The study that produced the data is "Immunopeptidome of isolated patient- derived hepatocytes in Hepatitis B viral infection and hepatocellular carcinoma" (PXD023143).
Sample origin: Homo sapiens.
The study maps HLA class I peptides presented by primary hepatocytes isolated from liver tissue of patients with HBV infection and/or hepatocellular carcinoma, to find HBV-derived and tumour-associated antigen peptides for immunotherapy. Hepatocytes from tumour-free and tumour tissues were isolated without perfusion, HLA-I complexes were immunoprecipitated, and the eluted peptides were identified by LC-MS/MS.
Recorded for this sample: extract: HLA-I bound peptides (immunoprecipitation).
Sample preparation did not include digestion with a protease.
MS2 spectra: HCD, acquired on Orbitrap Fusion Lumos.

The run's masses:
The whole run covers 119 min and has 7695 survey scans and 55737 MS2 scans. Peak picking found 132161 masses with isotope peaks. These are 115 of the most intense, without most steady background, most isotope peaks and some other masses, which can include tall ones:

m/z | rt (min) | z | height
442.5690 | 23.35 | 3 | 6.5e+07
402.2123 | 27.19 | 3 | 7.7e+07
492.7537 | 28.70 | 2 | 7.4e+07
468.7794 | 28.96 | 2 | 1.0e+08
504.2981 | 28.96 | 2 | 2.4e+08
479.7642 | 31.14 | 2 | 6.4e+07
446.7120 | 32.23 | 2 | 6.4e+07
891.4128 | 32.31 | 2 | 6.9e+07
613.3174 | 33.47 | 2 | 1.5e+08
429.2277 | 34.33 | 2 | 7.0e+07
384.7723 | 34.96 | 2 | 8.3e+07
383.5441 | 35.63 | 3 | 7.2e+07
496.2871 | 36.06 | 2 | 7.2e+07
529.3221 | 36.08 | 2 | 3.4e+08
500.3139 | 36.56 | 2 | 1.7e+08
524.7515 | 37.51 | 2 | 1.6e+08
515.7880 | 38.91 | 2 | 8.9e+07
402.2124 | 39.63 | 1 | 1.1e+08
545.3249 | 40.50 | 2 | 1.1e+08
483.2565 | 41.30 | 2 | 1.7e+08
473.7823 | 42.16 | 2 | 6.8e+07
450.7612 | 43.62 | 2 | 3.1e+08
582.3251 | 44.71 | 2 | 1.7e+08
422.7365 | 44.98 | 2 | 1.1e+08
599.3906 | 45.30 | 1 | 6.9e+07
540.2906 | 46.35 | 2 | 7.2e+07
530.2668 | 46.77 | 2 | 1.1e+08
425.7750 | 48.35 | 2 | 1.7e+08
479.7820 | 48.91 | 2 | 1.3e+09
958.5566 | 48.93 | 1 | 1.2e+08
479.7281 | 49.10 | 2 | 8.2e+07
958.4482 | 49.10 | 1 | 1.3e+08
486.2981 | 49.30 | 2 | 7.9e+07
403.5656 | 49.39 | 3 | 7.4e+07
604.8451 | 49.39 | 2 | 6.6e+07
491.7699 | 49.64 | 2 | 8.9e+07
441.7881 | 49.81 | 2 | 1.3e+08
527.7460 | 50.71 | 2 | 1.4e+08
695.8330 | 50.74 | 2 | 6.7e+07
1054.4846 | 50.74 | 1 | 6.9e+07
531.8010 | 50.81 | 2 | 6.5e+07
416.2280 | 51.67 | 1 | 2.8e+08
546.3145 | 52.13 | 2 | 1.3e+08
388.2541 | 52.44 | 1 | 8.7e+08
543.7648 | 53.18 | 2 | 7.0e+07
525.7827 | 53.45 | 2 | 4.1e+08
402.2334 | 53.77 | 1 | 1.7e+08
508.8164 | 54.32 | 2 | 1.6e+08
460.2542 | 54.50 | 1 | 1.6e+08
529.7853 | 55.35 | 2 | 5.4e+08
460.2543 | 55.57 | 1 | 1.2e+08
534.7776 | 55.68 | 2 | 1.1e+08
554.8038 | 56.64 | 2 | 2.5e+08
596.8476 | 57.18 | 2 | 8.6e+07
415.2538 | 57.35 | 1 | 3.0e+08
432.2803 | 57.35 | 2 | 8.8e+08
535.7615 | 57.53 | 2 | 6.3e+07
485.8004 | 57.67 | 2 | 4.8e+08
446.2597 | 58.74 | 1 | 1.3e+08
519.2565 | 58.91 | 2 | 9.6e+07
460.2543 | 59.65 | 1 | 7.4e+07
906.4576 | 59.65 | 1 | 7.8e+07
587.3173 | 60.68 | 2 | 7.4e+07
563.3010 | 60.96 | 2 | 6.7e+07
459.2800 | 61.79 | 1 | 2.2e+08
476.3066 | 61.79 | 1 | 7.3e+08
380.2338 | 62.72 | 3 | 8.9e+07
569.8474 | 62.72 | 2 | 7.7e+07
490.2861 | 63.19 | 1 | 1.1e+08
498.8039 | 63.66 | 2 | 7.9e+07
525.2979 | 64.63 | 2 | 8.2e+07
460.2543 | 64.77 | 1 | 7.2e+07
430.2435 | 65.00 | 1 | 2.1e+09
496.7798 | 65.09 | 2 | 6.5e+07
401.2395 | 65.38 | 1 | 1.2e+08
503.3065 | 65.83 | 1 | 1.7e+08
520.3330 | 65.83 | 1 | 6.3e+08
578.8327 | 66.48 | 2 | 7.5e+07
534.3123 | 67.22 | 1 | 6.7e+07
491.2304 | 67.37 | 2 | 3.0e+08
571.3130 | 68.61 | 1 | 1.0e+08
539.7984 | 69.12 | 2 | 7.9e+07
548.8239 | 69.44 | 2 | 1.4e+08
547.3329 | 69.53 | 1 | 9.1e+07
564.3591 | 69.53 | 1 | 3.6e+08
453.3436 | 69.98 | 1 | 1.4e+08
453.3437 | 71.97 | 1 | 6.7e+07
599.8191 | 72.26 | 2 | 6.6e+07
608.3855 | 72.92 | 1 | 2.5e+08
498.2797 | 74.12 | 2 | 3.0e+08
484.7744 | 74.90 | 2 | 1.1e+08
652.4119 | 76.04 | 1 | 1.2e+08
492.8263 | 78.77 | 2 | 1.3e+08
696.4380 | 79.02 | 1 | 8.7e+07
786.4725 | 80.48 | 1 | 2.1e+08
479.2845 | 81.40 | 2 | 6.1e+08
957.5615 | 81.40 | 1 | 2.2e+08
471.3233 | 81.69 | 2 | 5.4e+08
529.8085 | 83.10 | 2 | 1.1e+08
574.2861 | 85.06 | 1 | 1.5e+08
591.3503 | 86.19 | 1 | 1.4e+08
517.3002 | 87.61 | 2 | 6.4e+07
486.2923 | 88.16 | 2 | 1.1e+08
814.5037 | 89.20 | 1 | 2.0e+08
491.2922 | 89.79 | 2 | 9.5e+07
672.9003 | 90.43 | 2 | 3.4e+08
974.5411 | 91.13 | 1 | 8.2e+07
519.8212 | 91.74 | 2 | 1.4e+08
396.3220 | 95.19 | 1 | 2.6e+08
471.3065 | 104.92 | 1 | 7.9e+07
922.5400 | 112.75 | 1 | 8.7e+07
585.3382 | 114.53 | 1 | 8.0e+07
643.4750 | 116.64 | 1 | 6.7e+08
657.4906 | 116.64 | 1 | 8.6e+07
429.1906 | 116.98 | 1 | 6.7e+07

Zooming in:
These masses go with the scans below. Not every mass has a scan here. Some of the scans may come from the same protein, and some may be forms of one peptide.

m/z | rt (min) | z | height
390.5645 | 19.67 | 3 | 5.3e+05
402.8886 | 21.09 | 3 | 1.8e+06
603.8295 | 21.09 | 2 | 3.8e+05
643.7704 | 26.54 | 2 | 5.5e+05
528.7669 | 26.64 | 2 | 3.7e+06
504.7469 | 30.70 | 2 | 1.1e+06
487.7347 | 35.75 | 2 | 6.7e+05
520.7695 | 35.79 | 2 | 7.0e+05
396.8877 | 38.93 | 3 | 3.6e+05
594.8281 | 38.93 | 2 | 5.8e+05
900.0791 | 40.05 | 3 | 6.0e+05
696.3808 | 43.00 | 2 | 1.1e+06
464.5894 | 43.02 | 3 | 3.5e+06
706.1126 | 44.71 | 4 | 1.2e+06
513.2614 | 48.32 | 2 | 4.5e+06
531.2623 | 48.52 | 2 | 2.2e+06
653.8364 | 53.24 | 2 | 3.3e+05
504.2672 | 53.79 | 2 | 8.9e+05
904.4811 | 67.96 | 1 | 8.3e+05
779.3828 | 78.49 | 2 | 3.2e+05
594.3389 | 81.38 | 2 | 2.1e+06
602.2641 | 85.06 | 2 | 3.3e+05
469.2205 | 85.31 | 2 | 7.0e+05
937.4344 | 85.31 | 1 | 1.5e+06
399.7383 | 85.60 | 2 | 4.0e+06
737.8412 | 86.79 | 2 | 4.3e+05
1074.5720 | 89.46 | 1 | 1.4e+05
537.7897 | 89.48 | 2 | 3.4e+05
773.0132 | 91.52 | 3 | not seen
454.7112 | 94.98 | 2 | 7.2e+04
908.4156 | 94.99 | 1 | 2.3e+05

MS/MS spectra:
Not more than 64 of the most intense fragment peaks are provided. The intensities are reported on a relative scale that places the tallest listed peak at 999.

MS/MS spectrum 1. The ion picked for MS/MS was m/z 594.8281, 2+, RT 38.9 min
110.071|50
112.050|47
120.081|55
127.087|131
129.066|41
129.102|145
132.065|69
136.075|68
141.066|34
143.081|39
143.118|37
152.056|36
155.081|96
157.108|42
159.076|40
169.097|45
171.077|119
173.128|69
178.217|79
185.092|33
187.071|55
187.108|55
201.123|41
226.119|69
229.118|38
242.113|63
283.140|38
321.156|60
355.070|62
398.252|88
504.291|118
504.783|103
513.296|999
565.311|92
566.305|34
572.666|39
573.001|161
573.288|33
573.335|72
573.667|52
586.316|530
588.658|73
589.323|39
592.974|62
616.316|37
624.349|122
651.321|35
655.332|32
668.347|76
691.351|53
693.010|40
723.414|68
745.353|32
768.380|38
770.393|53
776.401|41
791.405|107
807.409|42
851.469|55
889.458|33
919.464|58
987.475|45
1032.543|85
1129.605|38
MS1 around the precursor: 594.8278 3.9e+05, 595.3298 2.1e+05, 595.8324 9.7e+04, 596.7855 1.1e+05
Sequences that fit: {"RLQPEVQRY": "99%"}
From: TBC1 domain family member 24 (TBC1D24, Q9ULP9)
Annotation: y4 at 565.311, y6 at 791.405, y7 at 919.464, y8 at 1032.543, b3 at 398.252, b5 at 624.349, b6 at 723.414, b7 at 851.469, b8++ at 504.291, y2-NH3 at 321.156, precursor-NH3++ at 586.316, Imm-Y at 136.075

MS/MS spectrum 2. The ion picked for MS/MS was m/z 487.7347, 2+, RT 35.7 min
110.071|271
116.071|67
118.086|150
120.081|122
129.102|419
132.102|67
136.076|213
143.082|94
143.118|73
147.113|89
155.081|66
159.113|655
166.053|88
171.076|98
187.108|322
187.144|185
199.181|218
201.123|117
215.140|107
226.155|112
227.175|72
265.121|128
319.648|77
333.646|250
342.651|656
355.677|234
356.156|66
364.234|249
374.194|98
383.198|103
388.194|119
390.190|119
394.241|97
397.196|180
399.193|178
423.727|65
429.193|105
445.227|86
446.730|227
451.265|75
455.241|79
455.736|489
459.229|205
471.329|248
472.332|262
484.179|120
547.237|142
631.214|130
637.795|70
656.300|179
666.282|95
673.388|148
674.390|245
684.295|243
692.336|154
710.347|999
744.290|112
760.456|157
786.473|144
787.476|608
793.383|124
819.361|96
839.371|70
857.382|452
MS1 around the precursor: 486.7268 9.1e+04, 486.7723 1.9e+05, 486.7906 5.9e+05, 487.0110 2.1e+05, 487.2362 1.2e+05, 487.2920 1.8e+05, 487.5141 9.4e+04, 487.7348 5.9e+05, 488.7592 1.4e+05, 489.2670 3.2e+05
Sequences that fit: {"ILHSGSDM[+15.9949]V": "99%"}
From: Complement C3 (C3, P01024)
Annotation: y1 at 118.086, y2 at 265.121, b2 at 227.175, b3 at 364.234, b4 at 451.265, b7 at 710.347, b7++ at 355.677, b8 at 857.382, b8++ at 429.193, y2-CH4SO at 201.123, y6-CH4SO at 547.237, y7-CH4SO at 684.295, b7-H2O at 692.336, b8-CH4SO at 793.383, b8-H2O at 839.371, a2 at 199.181, precursor-CH4SO++ at 455.736, Imm-H at 110.071

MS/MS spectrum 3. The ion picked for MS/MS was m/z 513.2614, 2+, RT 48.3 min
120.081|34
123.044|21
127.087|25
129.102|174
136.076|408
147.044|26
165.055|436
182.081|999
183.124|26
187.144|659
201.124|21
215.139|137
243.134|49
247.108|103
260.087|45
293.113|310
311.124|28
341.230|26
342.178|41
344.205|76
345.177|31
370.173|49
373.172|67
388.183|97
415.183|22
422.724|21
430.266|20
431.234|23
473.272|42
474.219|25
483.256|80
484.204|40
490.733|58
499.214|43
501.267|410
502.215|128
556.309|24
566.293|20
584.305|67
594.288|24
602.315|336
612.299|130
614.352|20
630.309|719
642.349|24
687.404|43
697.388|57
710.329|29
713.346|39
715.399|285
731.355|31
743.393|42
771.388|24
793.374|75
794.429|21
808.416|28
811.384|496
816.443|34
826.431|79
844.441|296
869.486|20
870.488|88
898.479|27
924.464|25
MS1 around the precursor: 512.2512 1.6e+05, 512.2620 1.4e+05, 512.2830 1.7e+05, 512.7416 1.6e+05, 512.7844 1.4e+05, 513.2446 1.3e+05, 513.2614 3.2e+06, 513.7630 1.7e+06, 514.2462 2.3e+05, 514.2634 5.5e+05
Sequences that fit: {"TIKSGDLEY": "99%"}
From: C1GALT1-specific chaperone 1 (C1GALT1C1, Q96EU7)
Annotation: y1 at 182.081, y2 at 311.124, y7 at 811.384, y8 at 924.464, b2 at 215.139, b4 at 430.266, b6 at 602.315, b7 at 715.399, b8 at 844.441, b8++ at 422.724, y2-H2O at 293.113, y7-H2O at 793.374, b6-H2O at 584.305, b7-H2O at 697.388, b8-H2O at 826.431, a2 at 187.144, a7 at 687.404, a8 at 816.443, LE internal at 243.134, SGD internal at 260.087, SGDL internal at 373.172, KSGD internal at 388.183, GDLE internal at 415.183, Imm-Y at 136.076

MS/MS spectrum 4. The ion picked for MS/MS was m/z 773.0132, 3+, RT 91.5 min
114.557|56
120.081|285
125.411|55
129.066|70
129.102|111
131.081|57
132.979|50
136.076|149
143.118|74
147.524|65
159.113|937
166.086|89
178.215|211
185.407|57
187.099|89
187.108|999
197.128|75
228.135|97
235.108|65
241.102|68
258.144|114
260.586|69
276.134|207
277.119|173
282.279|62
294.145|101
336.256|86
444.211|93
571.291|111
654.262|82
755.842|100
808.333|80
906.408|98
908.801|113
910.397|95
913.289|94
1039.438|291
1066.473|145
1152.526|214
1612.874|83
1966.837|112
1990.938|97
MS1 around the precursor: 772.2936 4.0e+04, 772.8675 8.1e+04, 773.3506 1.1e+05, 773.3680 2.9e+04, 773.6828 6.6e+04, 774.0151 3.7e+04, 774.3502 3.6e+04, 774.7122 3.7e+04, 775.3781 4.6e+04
Sequences that fit: not identified

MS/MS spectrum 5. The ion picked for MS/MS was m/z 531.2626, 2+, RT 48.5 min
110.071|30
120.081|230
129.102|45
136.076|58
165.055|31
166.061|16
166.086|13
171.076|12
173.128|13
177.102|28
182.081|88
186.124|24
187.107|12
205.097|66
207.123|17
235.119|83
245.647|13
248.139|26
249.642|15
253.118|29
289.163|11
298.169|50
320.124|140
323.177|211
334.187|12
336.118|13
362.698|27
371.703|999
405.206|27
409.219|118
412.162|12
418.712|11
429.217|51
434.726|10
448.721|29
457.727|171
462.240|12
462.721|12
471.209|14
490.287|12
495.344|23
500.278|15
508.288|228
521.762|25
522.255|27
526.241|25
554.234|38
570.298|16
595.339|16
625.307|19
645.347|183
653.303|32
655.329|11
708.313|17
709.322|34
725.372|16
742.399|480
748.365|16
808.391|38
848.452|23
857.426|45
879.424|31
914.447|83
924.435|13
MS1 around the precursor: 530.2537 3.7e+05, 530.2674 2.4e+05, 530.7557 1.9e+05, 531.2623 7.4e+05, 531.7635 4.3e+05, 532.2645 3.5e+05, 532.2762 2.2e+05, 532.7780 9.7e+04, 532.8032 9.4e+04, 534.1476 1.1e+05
Sequences that fit: {"FGDPHVRSF": "99%"}
From: Hemojuvelin (HJV, Q6ZVN8)
Annotation: y1 at 166.086, y2 at 253.118, y3 at 409.219, y4 at 508.288, y5 at 645.347, y5++ at 323.177, y6 at 742.399, y6++ at 371.703, y7 at 857.426, y7++ at 429.217, y8 at 914.447, y8++ at 457.727, b2 at 205.097, b3 at 320.124, b5 at 554.234, b6 at 653.303, b7++ at 405.206, b8++ at 448.721, y6-NH3 at 725.372, y6-H2O++ at 362.698, a2 at 177.102, a5 at 526.241, a6 at 625.307, precursor-H2O++ at 522.255, PH-CO internal at 207.123, PH internal at 235.119, PHV internal at 334.187, PHVR internal at 490.287, Imm-H at 110.071, Imm-F at 120.081

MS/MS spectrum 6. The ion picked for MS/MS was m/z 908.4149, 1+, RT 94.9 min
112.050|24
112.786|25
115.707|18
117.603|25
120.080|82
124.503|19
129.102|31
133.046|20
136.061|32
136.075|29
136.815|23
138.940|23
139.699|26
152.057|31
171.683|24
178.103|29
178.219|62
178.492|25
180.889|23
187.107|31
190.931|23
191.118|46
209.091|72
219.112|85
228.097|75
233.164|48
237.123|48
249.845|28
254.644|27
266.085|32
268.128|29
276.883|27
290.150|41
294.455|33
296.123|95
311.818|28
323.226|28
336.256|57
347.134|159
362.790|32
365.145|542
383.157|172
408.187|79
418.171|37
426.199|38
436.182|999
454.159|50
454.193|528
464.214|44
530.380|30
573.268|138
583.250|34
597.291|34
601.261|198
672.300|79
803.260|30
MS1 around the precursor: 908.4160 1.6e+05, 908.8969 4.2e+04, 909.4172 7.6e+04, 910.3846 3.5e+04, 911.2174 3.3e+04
Sequences that fit: {"[-17.0265]-QPSSAFAAF": "99%"}
From: Complement C3 (C3, P01024)
Annotation: y2 at 237.123, b2 at 209.091, b3 at 296.123, b4 at 383.157, b5 at 454.193, b6 at 601.261, b7 at 672.300, y2-H2O at 219.112, y3-H2O at 290.150, b4-H2O at 365.145, b5-H2O at 436.182, b6-H2O at 583.250, a3 at 268.128, a5 at 426.199, a6 at 573.268, Imm-F at 120.080

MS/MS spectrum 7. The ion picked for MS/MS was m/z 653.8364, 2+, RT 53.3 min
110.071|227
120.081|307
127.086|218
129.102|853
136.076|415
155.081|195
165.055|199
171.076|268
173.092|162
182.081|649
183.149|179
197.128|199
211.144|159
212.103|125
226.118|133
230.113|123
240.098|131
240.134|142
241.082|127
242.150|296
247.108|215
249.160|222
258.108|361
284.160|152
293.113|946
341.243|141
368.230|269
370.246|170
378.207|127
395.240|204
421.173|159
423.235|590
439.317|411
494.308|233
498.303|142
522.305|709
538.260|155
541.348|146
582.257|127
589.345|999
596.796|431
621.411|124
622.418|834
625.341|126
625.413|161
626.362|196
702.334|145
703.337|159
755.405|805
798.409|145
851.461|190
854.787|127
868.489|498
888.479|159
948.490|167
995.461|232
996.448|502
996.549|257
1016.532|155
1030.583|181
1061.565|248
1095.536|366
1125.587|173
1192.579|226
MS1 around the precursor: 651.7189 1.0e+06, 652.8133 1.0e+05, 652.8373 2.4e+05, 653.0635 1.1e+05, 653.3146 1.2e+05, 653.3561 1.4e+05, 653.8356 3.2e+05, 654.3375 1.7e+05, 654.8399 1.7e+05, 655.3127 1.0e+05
Sequences that fit: {"KQLQQELQEY": "99%"}
From: Intersectin-2 (ITSN2, Q9NZM3)
Annotation: y1 at 182.081, b3 at 370.246, b4 at 498.303, b5 at 626.362, b6 at 755.405, b6++ at 378.207, b7 at 868.489, b8 at 996.549, b9 at 1125.587, y2-H2O at 293.113, y3-H2O at 421.173, b2-NH3 at 240.134, b7-NH3 at 851.461, Imm-Y at 136.076

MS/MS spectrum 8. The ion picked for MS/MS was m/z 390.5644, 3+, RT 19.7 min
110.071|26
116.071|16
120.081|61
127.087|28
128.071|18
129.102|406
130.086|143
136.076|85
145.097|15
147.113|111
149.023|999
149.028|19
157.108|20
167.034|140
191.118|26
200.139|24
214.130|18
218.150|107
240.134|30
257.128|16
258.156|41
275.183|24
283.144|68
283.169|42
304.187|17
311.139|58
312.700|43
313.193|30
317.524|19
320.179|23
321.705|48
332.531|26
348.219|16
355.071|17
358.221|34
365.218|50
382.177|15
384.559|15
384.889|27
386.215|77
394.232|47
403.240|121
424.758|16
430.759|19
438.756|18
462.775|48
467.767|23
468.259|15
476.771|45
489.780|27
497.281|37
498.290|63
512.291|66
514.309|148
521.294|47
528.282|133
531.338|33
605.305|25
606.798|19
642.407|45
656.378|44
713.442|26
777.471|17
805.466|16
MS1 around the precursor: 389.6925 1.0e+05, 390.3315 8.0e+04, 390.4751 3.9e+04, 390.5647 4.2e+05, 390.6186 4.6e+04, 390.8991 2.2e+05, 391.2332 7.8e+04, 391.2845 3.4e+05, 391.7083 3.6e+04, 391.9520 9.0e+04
Sequences that fit: {"RTQKKYFAK": "99%"}
From: Protein transport protein Sec31A (SEC31A, O94979)
Annotation: y1 at 147.113, y2 at 218.150, y3 at 365.218, y4 at 528.282, y5 at 656.378, b2 at 258.156, b3 at 386.215, b4 at 514.309, b5 at 642.407, b5++ at 321.705, b6 at 805.466, b6++ at 403.240, b7++ at 476.771, b8++ at 512.291, y1-H2O at 129.102, y1-NH3 at 130.086, y2-H2O at 200.139, y5-NH3++ at 320.179, y8-H2O++ at 498.290, b4-NH3 at 497.281, b5-H2O++ at 312.700, b5-NH3++ at 313.193, b6-H2O++ at 394.232, b7-H2O++ at 467.767, b7-NH3++ at 468.259, a3 at 358.221, a6 at 777.471, precursor-H2O+++ at 384.559, precursor-NH3+++ at 384.889, YF-CO internal at 283.144, YF internal at 311.139, YFA internal at 382.177, Imm-F at 120.081, Imm-Y at 136.076

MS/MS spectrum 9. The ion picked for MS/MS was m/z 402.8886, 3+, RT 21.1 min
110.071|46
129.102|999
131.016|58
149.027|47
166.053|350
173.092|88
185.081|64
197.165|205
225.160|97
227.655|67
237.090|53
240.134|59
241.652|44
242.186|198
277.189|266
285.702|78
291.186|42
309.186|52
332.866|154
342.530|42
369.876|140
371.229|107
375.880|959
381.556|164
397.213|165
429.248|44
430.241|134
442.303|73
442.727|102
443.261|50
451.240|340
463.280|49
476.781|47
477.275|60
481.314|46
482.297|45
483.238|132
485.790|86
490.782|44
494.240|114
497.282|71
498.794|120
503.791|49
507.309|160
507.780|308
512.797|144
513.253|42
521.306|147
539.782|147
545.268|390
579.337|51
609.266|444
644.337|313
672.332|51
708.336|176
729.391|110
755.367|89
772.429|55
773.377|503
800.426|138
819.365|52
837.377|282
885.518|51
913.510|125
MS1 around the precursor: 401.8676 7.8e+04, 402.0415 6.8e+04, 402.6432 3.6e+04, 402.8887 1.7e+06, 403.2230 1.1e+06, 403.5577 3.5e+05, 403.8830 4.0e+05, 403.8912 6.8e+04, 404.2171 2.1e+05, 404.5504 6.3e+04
Sequences that fit: {"KLKEVDRTAM[+15.9949]": "99%"}
From: Protein transport protein Sec31A (SEC31A, O94979)
Annotation: y1 at 166.053, y2 at 237.090, y4 at 494.240, y5 at 609.266, y6 at 708.336, y7 at 837.377, y8++ at 483.238, y9++ at 539.782, b2 at 242.186, b8++ at 485.790, b9++ at 521.306, y2-CH4SO at 173.092, y4-CH4SO at 430.241, y5-CH4SO at 545.268, y6-CH4SO at 644.337, y7-CH4SO at 773.377, y7-H2O at 819.365, y8-CH4SO++ at 451.240, y9-CH4SO++ at 507.780, b2-NH3 at 225.160, b4-H2O at 481.314, b4-NH3 at 482.297, b4-NH3++ at 241.652, b5-NH3++ at 291.186, b8-H2O++ at 476.781, b8-NH3++ at 477.275, b9-NH3++ at 512.797, precursor-CH4SO+++ at 381.556, precursor-NH3+++ at 397.213, LKE internal at 371.229

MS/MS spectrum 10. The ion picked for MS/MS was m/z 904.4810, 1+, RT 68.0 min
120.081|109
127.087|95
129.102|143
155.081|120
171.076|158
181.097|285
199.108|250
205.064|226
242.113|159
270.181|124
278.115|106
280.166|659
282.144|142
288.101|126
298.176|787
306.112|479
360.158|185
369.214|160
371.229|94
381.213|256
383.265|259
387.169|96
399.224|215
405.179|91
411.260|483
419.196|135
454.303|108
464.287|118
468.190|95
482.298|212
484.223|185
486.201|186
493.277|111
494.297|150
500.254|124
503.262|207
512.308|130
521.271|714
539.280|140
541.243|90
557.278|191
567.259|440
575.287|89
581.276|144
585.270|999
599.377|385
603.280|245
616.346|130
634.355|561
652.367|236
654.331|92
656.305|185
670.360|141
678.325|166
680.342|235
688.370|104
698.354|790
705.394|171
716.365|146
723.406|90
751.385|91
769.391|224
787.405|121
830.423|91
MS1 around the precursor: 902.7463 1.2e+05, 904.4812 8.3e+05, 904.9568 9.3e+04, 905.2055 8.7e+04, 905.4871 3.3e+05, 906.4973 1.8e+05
Sequences that fit: {"GM[+15.9949]TPTVIAV": "99%"}
From: Complement C3 (C3, P01024)
Annotation: y6 at 599.377, b2 at 205.064, b3 at 306.112, b6 at 603.280, b7 at 716.365, b8 at 787.405, y4-H2O at 383.265, b3-CH4SO at 242.113, b5-H2O at 486.201, b6-CH4SO at 539.280, b6-H2O at 585.270, b7-CH4SO at 652.367, b7-H2O at 698.354, b8-CH4SO at 723.406, b8-H2O at 769.391, a3 at 278.115, a6 at 575.287, a7 at 688.370, PTV-H2O internal at 280.166, PTV internal at 298.176, TPTV internal at 399.224, PTVI internal at 411.260, PTVIA internal at 482.298

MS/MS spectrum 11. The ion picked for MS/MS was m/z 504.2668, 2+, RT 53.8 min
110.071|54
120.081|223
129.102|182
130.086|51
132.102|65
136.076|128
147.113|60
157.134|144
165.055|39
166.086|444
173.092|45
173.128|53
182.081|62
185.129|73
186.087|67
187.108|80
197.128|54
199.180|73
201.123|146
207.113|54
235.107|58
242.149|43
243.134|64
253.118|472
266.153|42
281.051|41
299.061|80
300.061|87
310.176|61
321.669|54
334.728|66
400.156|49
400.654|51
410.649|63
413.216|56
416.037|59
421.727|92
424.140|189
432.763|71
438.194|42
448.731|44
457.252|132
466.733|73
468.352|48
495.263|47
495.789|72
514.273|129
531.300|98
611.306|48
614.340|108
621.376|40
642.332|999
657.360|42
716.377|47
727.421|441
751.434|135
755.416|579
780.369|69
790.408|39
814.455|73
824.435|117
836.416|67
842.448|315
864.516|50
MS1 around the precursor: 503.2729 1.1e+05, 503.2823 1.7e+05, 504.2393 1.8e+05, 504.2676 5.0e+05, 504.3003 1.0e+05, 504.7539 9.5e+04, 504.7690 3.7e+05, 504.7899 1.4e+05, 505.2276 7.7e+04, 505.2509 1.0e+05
Sequences that fit: {"RQTAGQLSF": "90%"}
From: Hemojuvelin (HJV, Q6ZVN8)
Annotation: y1 at 166.086, y2 at 253.118, b4 at 457.252, b5 at 514.273, b6 at 642.332, b6++ at 321.669, b7 at 755.416, b8 at 842.448, b8++ at 421.727, y2-H2O at 235.107, b8-H2O at 824.435, b8-NH3++ at 413.216, a6 at 614.340, a7 at 727.421, a8 at 814.455, precursor-H2O++ at 495.263, TA internal at 173.092, LS-CO internal at 173.128, GQ internal at 186.087, LS internal at 201.123, QL internal at 242.149, Imm-F at 120.081

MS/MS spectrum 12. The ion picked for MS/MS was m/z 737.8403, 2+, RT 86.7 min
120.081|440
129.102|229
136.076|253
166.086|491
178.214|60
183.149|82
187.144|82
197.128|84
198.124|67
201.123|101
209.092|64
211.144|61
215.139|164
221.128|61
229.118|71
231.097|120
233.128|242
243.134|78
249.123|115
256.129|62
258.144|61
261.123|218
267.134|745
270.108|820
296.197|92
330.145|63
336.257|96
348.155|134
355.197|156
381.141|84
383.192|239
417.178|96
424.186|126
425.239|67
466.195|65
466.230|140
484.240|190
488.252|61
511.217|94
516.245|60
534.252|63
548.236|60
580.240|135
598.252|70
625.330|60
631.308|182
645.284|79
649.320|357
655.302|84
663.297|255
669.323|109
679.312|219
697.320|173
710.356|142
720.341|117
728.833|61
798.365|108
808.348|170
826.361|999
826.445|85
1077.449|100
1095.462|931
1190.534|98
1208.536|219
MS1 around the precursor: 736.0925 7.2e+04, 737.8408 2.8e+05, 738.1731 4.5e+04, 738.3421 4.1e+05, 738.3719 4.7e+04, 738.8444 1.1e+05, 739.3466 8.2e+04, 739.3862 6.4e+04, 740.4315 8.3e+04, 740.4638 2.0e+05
Sequences that fit: {"YPYSSVEPGDLTF": "98%"}
From: Intersectin-2 (ITSN2, Q9NZM3)
Annotation: y1 at 166.086, y2 at 267.134, y6 at 649.320, b2 at 261.123, b3 at 424.186, b4 at 511.217, b5 at 598.252, b6 at 697.320, b7 at 826.361, b10 at 1095.462, b11 at 1208.536, y2-H2O at 249.123, y5-H2O at 534.252, y6-H2O at 631.308, b5-H2O at 580.240, b6-H2O at 679.312, b7-H2O at 808.348, b10-H2O at 1077.449, b11-H2O at 1190.534, a2 at 233.128, a6 at 669.323, a7 at 798.365, precursor-H2O++ at 728.833, LT-CO internal at 187.144, LT-H2O internal at 197.128, VE-CO internal at 201.123, LT internal at 215.139, VE internal at 229.118, PGD internal at 270.108, PYS-H2O internal at 330.145, PYS internal at 348.155, VEPG internal at 383.192, PGDLT internal at 484.240, PYSSVE internal at 663.297, Imm-F at 120.081, Imm-Y at 136.076

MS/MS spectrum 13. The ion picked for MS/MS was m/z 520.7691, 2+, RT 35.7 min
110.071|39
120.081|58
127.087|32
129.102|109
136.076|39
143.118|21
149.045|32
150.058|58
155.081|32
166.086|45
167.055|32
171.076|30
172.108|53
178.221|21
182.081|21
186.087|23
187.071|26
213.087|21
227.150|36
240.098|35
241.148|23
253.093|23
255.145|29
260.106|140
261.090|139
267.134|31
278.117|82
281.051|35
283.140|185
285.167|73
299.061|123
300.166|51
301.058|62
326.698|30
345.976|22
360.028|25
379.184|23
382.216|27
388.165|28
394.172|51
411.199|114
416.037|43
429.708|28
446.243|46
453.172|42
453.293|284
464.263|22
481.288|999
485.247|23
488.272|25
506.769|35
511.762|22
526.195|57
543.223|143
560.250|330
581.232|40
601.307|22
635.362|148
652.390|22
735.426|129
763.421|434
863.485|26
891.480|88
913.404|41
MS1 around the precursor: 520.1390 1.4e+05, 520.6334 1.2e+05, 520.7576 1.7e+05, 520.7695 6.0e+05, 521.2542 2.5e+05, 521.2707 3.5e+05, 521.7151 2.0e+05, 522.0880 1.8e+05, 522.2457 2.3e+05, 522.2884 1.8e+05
Sequences that fit: {"RQPVPGQQM": "99%"}
From: Complement C3 (C3, P01024)
Annotation: y1 at 150.058, y2 at 278.117, y5 at 560.250, b2 at 285.167, b3 at 382.216, b4 at 481.288, b4++ at 241.148, b6 at 635.362, b7 at 763.421, b8 at 891.480, b8++ at 446.243, y2-H2O at 260.106, y2-NH3 at 261.090, y3-H2O at 388.165, y5-NH3 at 543.223, b4-NH3 at 464.263, a4 at 453.293, a7 at 735.426, a8 at 863.485, precursor-H2O++ at 511.762, PG-CO internal at 127.087, PG internal at 155.081, GQ internal at 186.087, PGQ internal at 283.140, PGQQ internal at 411.199

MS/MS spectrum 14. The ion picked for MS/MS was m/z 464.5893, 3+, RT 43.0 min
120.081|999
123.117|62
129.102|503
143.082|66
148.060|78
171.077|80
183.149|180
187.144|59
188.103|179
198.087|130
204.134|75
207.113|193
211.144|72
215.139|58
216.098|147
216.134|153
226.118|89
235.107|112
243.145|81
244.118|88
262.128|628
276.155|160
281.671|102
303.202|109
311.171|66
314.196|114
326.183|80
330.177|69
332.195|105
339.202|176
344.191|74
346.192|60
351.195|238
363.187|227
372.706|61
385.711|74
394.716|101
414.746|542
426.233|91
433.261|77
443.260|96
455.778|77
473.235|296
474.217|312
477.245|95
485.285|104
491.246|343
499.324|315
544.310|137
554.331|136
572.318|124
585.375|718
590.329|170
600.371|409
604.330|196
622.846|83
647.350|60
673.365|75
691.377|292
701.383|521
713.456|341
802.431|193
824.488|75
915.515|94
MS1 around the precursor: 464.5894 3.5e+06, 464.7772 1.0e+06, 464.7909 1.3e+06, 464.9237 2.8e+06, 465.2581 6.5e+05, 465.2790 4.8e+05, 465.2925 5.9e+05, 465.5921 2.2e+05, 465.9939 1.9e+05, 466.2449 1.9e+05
Sequences that fit: {"FSNKITPIQSKE": "99%"}
From: Adenylate kinase 4, mitochondrial (AK4, P27144)
Annotation: y1 at 148.060, y2 at 276.155, y3 at 363.187, y4 at 491.246, y5 at 604.330, y6 at 701.383, y6++ at 351.195, y7 at 802.431, y8 at 915.515, b2 at 235.107, b4 at 477.245, b5 at 590.329, b6 at 691.377, b6++ at 346.192, b7++ at 394.716, y4-H2O at 473.235, y4-NH3 at 474.217, b5-H2O at 572.318, b6-H2O at 673.365, b7-H2O++ at 385.711, a2 at 207.113, PI-CO internal at 183.149, IT-CO internal at 187.144, QS-CO internal at 188.103, QS-H2O internal at 198.087, PI internal at 211.144, IT internal at 215.139, QS internal at 216.098, SK internal at 216.134, NK internal at 243.145, QSK-H2O internal at 326.183, SNK internal at 330.177, PIQ internal at 339.202, QSK internal at 344.191, PIQS internal at 426.233, SNKI internal at 443.260, PIQSK internal at 554.331, Imm-F at 120.081

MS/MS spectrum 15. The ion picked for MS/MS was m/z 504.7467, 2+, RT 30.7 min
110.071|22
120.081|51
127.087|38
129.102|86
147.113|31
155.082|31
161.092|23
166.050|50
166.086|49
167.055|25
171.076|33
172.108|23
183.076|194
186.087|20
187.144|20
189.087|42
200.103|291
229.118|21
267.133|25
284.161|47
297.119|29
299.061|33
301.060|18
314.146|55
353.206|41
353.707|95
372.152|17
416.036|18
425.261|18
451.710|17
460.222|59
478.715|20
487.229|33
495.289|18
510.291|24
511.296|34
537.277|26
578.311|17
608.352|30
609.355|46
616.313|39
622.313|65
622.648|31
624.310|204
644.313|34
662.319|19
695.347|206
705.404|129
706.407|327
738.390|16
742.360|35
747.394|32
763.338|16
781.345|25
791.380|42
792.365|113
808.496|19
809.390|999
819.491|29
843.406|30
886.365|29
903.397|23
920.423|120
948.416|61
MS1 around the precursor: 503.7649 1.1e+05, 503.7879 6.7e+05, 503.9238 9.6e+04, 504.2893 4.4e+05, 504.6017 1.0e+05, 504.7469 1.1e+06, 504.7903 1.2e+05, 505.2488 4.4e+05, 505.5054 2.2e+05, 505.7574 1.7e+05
Sequences that fit: {"AQNASRNTF": "99%"}
From: 1-phosphatidylinositol 4,5-bisphosphate phosphodiesterase beta-3 (PLCB3, Q01970)
Annotation: y1 at 166.086, y2 at 267.133, y4 at 537.277, y5 at 624.310, y6 at 695.347, y7 at 809.390, b2 at 200.103, b3 at 314.146, b7 at 742.360, b8 at 843.406, y7-H2O at 791.380, y7-NH3 at 792.365, y8-NH3 at 920.423, y8-H2O++ at 460.222, b2-NH3 at 183.076, b3-NH3 at 297.119, a2 at 172.108, NA internal at 186.087, Imm-F at 120.081

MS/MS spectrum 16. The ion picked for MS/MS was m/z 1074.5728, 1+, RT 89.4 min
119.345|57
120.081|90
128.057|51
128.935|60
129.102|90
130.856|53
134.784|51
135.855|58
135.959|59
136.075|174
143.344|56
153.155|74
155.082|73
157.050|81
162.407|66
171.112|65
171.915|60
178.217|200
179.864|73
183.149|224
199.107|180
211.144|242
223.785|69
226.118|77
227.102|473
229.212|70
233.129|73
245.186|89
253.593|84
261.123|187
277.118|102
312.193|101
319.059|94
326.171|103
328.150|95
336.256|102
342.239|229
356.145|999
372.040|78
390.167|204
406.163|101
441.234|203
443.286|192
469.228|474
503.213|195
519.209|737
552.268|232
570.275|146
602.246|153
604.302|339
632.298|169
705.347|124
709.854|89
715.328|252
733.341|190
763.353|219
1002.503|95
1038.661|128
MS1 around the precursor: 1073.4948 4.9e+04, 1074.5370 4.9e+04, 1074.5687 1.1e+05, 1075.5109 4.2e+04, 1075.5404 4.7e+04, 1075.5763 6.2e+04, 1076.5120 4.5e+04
Sequences that fit: {"YPEEITPLL": "99%"}
From: Ral GTPase-activating protein subunit alpha-2 (RALGAPA2, Q2PPJ7)
Annotation: y2 at 245.186, y3 at 342.239, y4 at 443.286, b2 at 261.123, b3 at 390.167, b4 at 519.209, b5 at 632.298, b6 at 733.341, b6-H2O at 715.328, a2 at 233.129, a5 at 604.302, a6 at 705.347, ITP internal at 312.193, PEE internal at 356.145, EITP internal at 441.234, PEEI internal at 469.228, PEEIT internal at 570.275, Imm-Y at 136.075

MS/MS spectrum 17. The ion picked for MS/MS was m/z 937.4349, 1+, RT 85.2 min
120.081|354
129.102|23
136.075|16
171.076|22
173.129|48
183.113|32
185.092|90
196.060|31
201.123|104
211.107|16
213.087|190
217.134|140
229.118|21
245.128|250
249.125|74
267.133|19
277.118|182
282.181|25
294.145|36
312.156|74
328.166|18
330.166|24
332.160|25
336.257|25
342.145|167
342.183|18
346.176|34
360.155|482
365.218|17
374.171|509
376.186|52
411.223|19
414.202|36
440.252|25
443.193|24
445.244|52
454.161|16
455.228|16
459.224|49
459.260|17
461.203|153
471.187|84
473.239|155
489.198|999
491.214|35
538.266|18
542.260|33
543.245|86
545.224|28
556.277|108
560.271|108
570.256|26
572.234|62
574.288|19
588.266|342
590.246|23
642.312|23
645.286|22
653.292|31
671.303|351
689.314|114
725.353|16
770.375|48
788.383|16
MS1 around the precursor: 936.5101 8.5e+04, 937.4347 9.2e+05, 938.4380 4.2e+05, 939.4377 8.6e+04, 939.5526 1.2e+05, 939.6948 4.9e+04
Sequences that fit: {"DPFEVTVM": "99%"}
From: Complement C3 (C3, P01024)
Annotation: y2 at 249.125, y6 at 725.353, b2 at 213.087, b3 at 360.155, b4 at 489.198, b5 at 588.266, b6 at 689.314, b7 at 788.383, y5-H2O at 560.271, b4-H2O at 471.187, b5-H2O at 570.256, b6-H2O at 671.303, b7-H2O at 770.375, a2 at 185.092, a3 at 332.160, a4 at 461.203, VT-CO internal at 173.129, VT-H2O internal at 183.113, VT internal at 201.123, EV-H2O internal at 211.107, PF-CO internal at 217.134, EV internal at 229.118, PF internal at 245.128, FE internal at 277.118, EVT-H2O internal at 312.156, EVT internal at 330.166, PFE internal at 374.171, FEV internal at 376.186, PFEV internal at 473.239, PFEVT internal at 574.288, Imm-F at 120.081

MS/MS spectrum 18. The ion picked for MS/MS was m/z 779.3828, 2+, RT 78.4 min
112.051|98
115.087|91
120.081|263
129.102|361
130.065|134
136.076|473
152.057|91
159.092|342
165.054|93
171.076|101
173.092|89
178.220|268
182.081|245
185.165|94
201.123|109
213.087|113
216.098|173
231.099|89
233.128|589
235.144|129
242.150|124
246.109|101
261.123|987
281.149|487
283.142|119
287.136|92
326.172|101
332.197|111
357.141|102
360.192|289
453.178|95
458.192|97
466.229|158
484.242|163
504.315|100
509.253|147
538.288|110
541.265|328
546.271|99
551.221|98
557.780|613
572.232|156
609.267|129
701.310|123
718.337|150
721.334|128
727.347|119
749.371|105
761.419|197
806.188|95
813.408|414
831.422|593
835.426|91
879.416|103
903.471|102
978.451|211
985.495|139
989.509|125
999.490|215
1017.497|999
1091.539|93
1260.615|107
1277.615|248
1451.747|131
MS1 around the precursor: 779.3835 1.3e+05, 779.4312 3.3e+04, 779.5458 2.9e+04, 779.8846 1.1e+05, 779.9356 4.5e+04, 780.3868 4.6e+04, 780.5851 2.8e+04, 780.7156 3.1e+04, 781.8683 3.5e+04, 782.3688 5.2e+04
Sequences that fit: {"SGTETNKIWPYVY": "99%"}
From: Adenylate kinase 4, mitochondrial (AK4, P27144) (or a close relative)
Annotation: y1 at 182.081, y2 at 281.149, y4 at 541.265, y5 at 727.347, b3 at 246.109, b7 at 718.337, b8 at 831.422, b9 at 1017.497, b9++ at 509.253, b10++ at 557.780, b11 at 1277.615, b4-H2O at 357.141, b5-H2O at 458.192, b6-H2O at 572.232, b7-NH3 at 701.310, b8-H2O at 813.408, b9-H2O at 999.490, a9 at 989.509, TE-H2O internal at 213.087, TN internal at 216.098, TE internal at 231.099, PY-CO internal at 233.128, PY internal at 261.123, PYV internal at 360.192, WPYV internal at 546.271, Imm-Y at 136.076, Imm-W at 159.092

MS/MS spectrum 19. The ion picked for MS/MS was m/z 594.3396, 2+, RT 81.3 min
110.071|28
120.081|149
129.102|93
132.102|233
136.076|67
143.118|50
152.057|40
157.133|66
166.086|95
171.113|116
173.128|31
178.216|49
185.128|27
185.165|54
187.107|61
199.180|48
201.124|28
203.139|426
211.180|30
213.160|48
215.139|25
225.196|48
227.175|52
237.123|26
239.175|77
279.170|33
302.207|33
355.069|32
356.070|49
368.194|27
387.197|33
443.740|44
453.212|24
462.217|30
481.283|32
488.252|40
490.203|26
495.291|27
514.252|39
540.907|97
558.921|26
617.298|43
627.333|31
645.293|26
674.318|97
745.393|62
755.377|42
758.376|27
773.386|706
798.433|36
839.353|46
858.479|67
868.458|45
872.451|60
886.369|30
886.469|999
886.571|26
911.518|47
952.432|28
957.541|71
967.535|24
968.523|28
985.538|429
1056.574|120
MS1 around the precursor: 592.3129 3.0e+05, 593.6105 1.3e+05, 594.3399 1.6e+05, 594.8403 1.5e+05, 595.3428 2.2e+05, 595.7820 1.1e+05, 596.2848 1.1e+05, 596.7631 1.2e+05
Sequences that fit: {"KMLDEGVIVAL": "99%"}
From: Probable imidazolonepropionase (AMDHD1, Q96NU7)
Annotation: y1 at 132.102, y2 at 203.139, y3 at 302.207, b4 at 488.252, b5 at 617.298, b6 at 674.318, b7 at 773.386, b7++ at 387.197, b8 at 886.469, b8++ at 443.740, b9 at 985.538, b10 at 1056.574, y2-H2O at 185.128, b7-H2O at 755.377, b8-H2O at 868.458, b9-H2O at 967.535, a7 at 745.393, a8 at 858.479, a9 at 957.541, VA-CO internal at 143.118, VA internal at 171.113, VI-CO internal at 185.165, VI internal at 213.160

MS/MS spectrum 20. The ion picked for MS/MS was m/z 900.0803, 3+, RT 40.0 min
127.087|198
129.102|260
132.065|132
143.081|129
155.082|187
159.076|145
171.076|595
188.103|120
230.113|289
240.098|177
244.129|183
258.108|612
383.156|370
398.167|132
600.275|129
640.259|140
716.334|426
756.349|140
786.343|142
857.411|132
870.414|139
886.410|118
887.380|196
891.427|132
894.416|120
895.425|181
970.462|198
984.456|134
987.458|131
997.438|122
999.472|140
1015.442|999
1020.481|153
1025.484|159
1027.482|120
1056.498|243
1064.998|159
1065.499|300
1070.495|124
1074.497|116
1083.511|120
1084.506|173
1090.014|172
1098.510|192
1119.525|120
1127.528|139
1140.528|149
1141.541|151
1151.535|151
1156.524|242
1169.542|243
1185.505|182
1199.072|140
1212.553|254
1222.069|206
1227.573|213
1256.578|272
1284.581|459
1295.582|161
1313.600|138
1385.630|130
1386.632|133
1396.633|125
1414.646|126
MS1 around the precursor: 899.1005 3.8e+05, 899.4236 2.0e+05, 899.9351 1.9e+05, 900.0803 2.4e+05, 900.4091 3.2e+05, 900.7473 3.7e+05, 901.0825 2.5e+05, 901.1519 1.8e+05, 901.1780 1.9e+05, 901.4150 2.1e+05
Sequences that fit: no confident match

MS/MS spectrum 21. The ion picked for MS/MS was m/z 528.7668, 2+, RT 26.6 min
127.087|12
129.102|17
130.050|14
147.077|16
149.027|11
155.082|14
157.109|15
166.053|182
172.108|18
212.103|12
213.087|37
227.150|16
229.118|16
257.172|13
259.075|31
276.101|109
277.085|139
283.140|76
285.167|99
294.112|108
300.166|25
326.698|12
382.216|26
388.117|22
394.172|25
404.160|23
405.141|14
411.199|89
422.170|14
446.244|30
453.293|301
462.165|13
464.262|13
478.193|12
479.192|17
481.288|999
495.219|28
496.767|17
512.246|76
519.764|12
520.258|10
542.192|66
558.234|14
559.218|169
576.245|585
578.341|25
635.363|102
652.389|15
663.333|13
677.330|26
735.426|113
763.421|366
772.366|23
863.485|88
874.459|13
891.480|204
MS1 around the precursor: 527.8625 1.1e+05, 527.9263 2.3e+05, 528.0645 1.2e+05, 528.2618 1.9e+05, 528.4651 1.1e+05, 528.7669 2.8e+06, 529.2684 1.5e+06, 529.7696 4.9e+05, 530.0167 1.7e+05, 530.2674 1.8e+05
Relative to scan 13, the neutral mass is about 16.00 Da heavier. Shared peaks include that scan's b2, b3, b4, b6, b7, b8 and b8++. Shifted by that mass: that scan's y1 to 166.053, y2 to 294.112, y5 to 576.245.
Sequences that fit: {"RQPVPGQQM[+15.9949]": "99%"}
From: Complement C3 (C3, P01024)
Annotation: y1 at 166.053, y2 at 294.112, y3 at 422.170, y4 at 479.192, y5 at 576.245, y7 at 772.366, b2 at 285.167, b3 at 382.216, b4 at 481.288, b5 at 578.341, b6 at 635.363, b7 at 763.421, b8 at 891.480, b8++ at 446.244, y2-H2O at 276.101, y2-NH3 at 277.085, y3-H2O at 404.160, y3-NH3 at 405.141, y4-NH3 at 462.165, y5-CH4SO at 512.246, y5-NH3 at 559.218, b4-NH3 at 464.262, b8-NH3 at 874.459, a2 at 257.172, a4 at 453.293, a7 at 735.426, a8 at 863.485, precursor-CH4SO++ at 496.767, precursor-H2O++ at 519.764, precursor-NH3++ at 520.258, PG-CO internal at 127.087, PG internal at 155.082, PGQ internal at 283.140, PGQQ internal at 411.199

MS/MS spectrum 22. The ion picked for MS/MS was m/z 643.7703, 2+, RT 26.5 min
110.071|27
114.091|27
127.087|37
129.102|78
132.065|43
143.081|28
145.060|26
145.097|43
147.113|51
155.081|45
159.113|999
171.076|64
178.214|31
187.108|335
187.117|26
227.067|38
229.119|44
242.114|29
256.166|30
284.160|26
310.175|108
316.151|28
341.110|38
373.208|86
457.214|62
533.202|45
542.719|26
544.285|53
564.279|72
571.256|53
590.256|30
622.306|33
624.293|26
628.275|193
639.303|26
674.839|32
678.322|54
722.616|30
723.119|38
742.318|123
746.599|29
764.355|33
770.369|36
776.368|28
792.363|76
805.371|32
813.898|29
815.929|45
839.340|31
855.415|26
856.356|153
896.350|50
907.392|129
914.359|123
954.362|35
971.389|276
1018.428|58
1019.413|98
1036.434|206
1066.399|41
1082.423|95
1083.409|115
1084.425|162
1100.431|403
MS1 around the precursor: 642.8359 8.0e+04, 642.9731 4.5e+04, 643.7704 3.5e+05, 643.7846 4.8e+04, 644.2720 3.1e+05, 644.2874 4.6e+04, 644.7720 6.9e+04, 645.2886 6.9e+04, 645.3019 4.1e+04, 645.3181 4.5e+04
Sequences that fit: {"SVEDNNGNM[+15.9949]YK": "99%"}
From: Ral guanine nucleotide dissociation stimulator-like 1 (RGL1, Q9NZL6)
Annotation: y1 at 147.113, y2 at 310.175, y3 at 457.214, y4 at 571.256, y5 at 628.275, y6 at 742.318, y7 at 856.356, y8 at 971.389, y9 at 1100.431, b2 at 187.108, b3 at 316.151, y1-H2O at 129.102, y5-CH4SO at 564.279, y6-CH4SO at 678.322, y7-CH4SO at 792.363, y7-NH3 at 839.340, y8-CH4SO at 907.392, y8-NH3 at 954.362, y9-CH4SO at 1036.434, y9-H2O at 1082.423, y9-NH3 at 1083.409, a2 at 159.113, VE internal at 229.119

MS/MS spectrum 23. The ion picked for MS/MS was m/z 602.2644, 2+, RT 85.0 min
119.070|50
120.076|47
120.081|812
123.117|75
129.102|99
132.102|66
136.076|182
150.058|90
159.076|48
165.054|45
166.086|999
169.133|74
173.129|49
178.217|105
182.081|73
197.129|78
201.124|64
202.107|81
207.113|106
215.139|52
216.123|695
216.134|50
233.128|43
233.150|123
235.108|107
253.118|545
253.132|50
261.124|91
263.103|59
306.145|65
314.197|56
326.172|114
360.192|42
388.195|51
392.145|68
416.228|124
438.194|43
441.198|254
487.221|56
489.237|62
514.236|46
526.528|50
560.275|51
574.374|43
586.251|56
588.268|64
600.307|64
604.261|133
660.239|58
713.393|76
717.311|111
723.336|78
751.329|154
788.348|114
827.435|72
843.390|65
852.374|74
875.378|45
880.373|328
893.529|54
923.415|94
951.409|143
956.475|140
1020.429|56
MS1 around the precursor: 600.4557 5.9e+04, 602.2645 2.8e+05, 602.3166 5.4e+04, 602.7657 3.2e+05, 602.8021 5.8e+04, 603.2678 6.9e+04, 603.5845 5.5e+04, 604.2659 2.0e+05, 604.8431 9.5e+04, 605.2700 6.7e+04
Sequences that fit: {"YPVEDFEASF": "99%"}
From: Protein furry homolog-like (FRYL, O94915)
Annotation: y1 at 166.086, y2 at 253.118, b2 at 261.124, b3 at 360.192, b4 at 489.237, b5 at 604.261, b6 at 751.329, b7 at 880.373, b8 at 951.409, y2-H2O at 235.108, y3-H2O at 306.145, b5-H2O at 586.251, b9-H2O at 1020.429, a2 at 233.128, a6 at 723.336, a7 at 852.374, a8 at 923.415, AS internal at 159.076, PV-CO internal at 169.133, PV internal at 197.129, DF internal at 263.103, PVE internal at 326.172, EDF internal at 392.145, PVED internal at 441.198, PVEDF internal at 588.268, PVEDFE internal at 717.311, Imm-F at 120.081, Imm-Y at 136.076

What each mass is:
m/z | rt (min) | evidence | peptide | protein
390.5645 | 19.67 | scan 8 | RTQKKYFAK | SEC31A
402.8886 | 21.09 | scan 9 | KLKEVDRTAM[+15.9949] | SEC31A
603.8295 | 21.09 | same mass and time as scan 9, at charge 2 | KLKEVDRTAM[+15.9949] | SEC31A
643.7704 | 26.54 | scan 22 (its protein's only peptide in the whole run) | SVEDNNGNM[+15.9949]YK | RGL1 (rests on one peptide)
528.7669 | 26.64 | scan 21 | RQPVPGQQM[+15.9949] | C3
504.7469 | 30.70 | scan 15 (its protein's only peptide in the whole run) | AQNASRNTF | PLCB3 (rests on one peptide)
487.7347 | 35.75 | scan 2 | ILHSGSDM[+15.9949]V | C3
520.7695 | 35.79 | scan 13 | RQPVPGQQM | C3
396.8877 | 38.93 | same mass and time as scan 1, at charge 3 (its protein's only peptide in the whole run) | RLQPEVQRY | TBC1D24 (rests on one peptide)
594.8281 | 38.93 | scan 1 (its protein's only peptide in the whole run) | RLQPEVQRY | TBC1D24 (rests on one peptide)
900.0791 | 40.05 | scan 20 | unknown | -
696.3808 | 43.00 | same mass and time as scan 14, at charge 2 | FSNKITPIQSKE | AK4
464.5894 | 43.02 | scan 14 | FSNKITPIQSKE | AK4
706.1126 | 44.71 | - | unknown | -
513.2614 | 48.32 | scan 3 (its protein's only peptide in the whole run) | TIKSGDLEY | C1GALT1C1 (rests on one peptide)
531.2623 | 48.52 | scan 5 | FGDPHVRSF | HJV
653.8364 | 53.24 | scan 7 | KQLQQELQEY | ITSN2
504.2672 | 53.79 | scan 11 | RQTAGQLSF | HJV
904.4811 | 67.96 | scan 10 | GM[+15.9949]TPTVIAV | C3
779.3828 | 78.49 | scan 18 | SGTETNKIWPYVY | AK4 (or a close relative)
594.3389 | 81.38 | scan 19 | KMLDEGVIVAL | AMDHD1
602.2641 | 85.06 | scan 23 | YPVEDFEASF | FRYL
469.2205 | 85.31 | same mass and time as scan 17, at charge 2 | DPFEVTVM | C3
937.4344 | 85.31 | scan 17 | DPFEVTVM | C3
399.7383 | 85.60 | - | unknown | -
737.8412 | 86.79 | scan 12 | YPYSSVEPGDLTF | ITSN2
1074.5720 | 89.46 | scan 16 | YPEEITPLL | RALGAPA2
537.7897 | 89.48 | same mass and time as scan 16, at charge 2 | YPEEITPLL | RALGAPA2
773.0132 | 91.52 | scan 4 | unknown | -
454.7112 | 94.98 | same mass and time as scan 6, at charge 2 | [-17.0265]-QPSSAFAAF | C3
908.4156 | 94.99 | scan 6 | [-17.0265]-QPSSAFAAF | C3

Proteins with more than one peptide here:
- Scans 2, 6, 10, 13, 17 and 21: 5 peptides of Complement C3 (C3, P01024). These scans cover residues 331-339, 573-581, 819-826, 1017-1025 and 1061-1069 of its 1663 residues.
- Scans 5 and 11: 2 peptides of Hemojuvelin (HJV, Q6ZVN8). These scans cover residues 170-178 and 288-296 of its 426 residues.
- Scans 7 and 12: 2 peptides of Intersectin-2 (ITSN2, Q9NZM3). These scans cover residues 538-547 and 990-1002 of its 1697 residues.
- Scans 8 and 9: 2 peptides of Protein transport protein Sec31A (SEC31A, O94979). These scans cover residues 2-11 and 612-620 of its 1220 residues.
- Scans 14 and 18: 2 peptides of Adenylate kinase 4, mitochondrial (AK4, P27144). These scans cover residues 195-207 and 210-221 of its 223 residues. 1 of the peptides could also come from a close relative.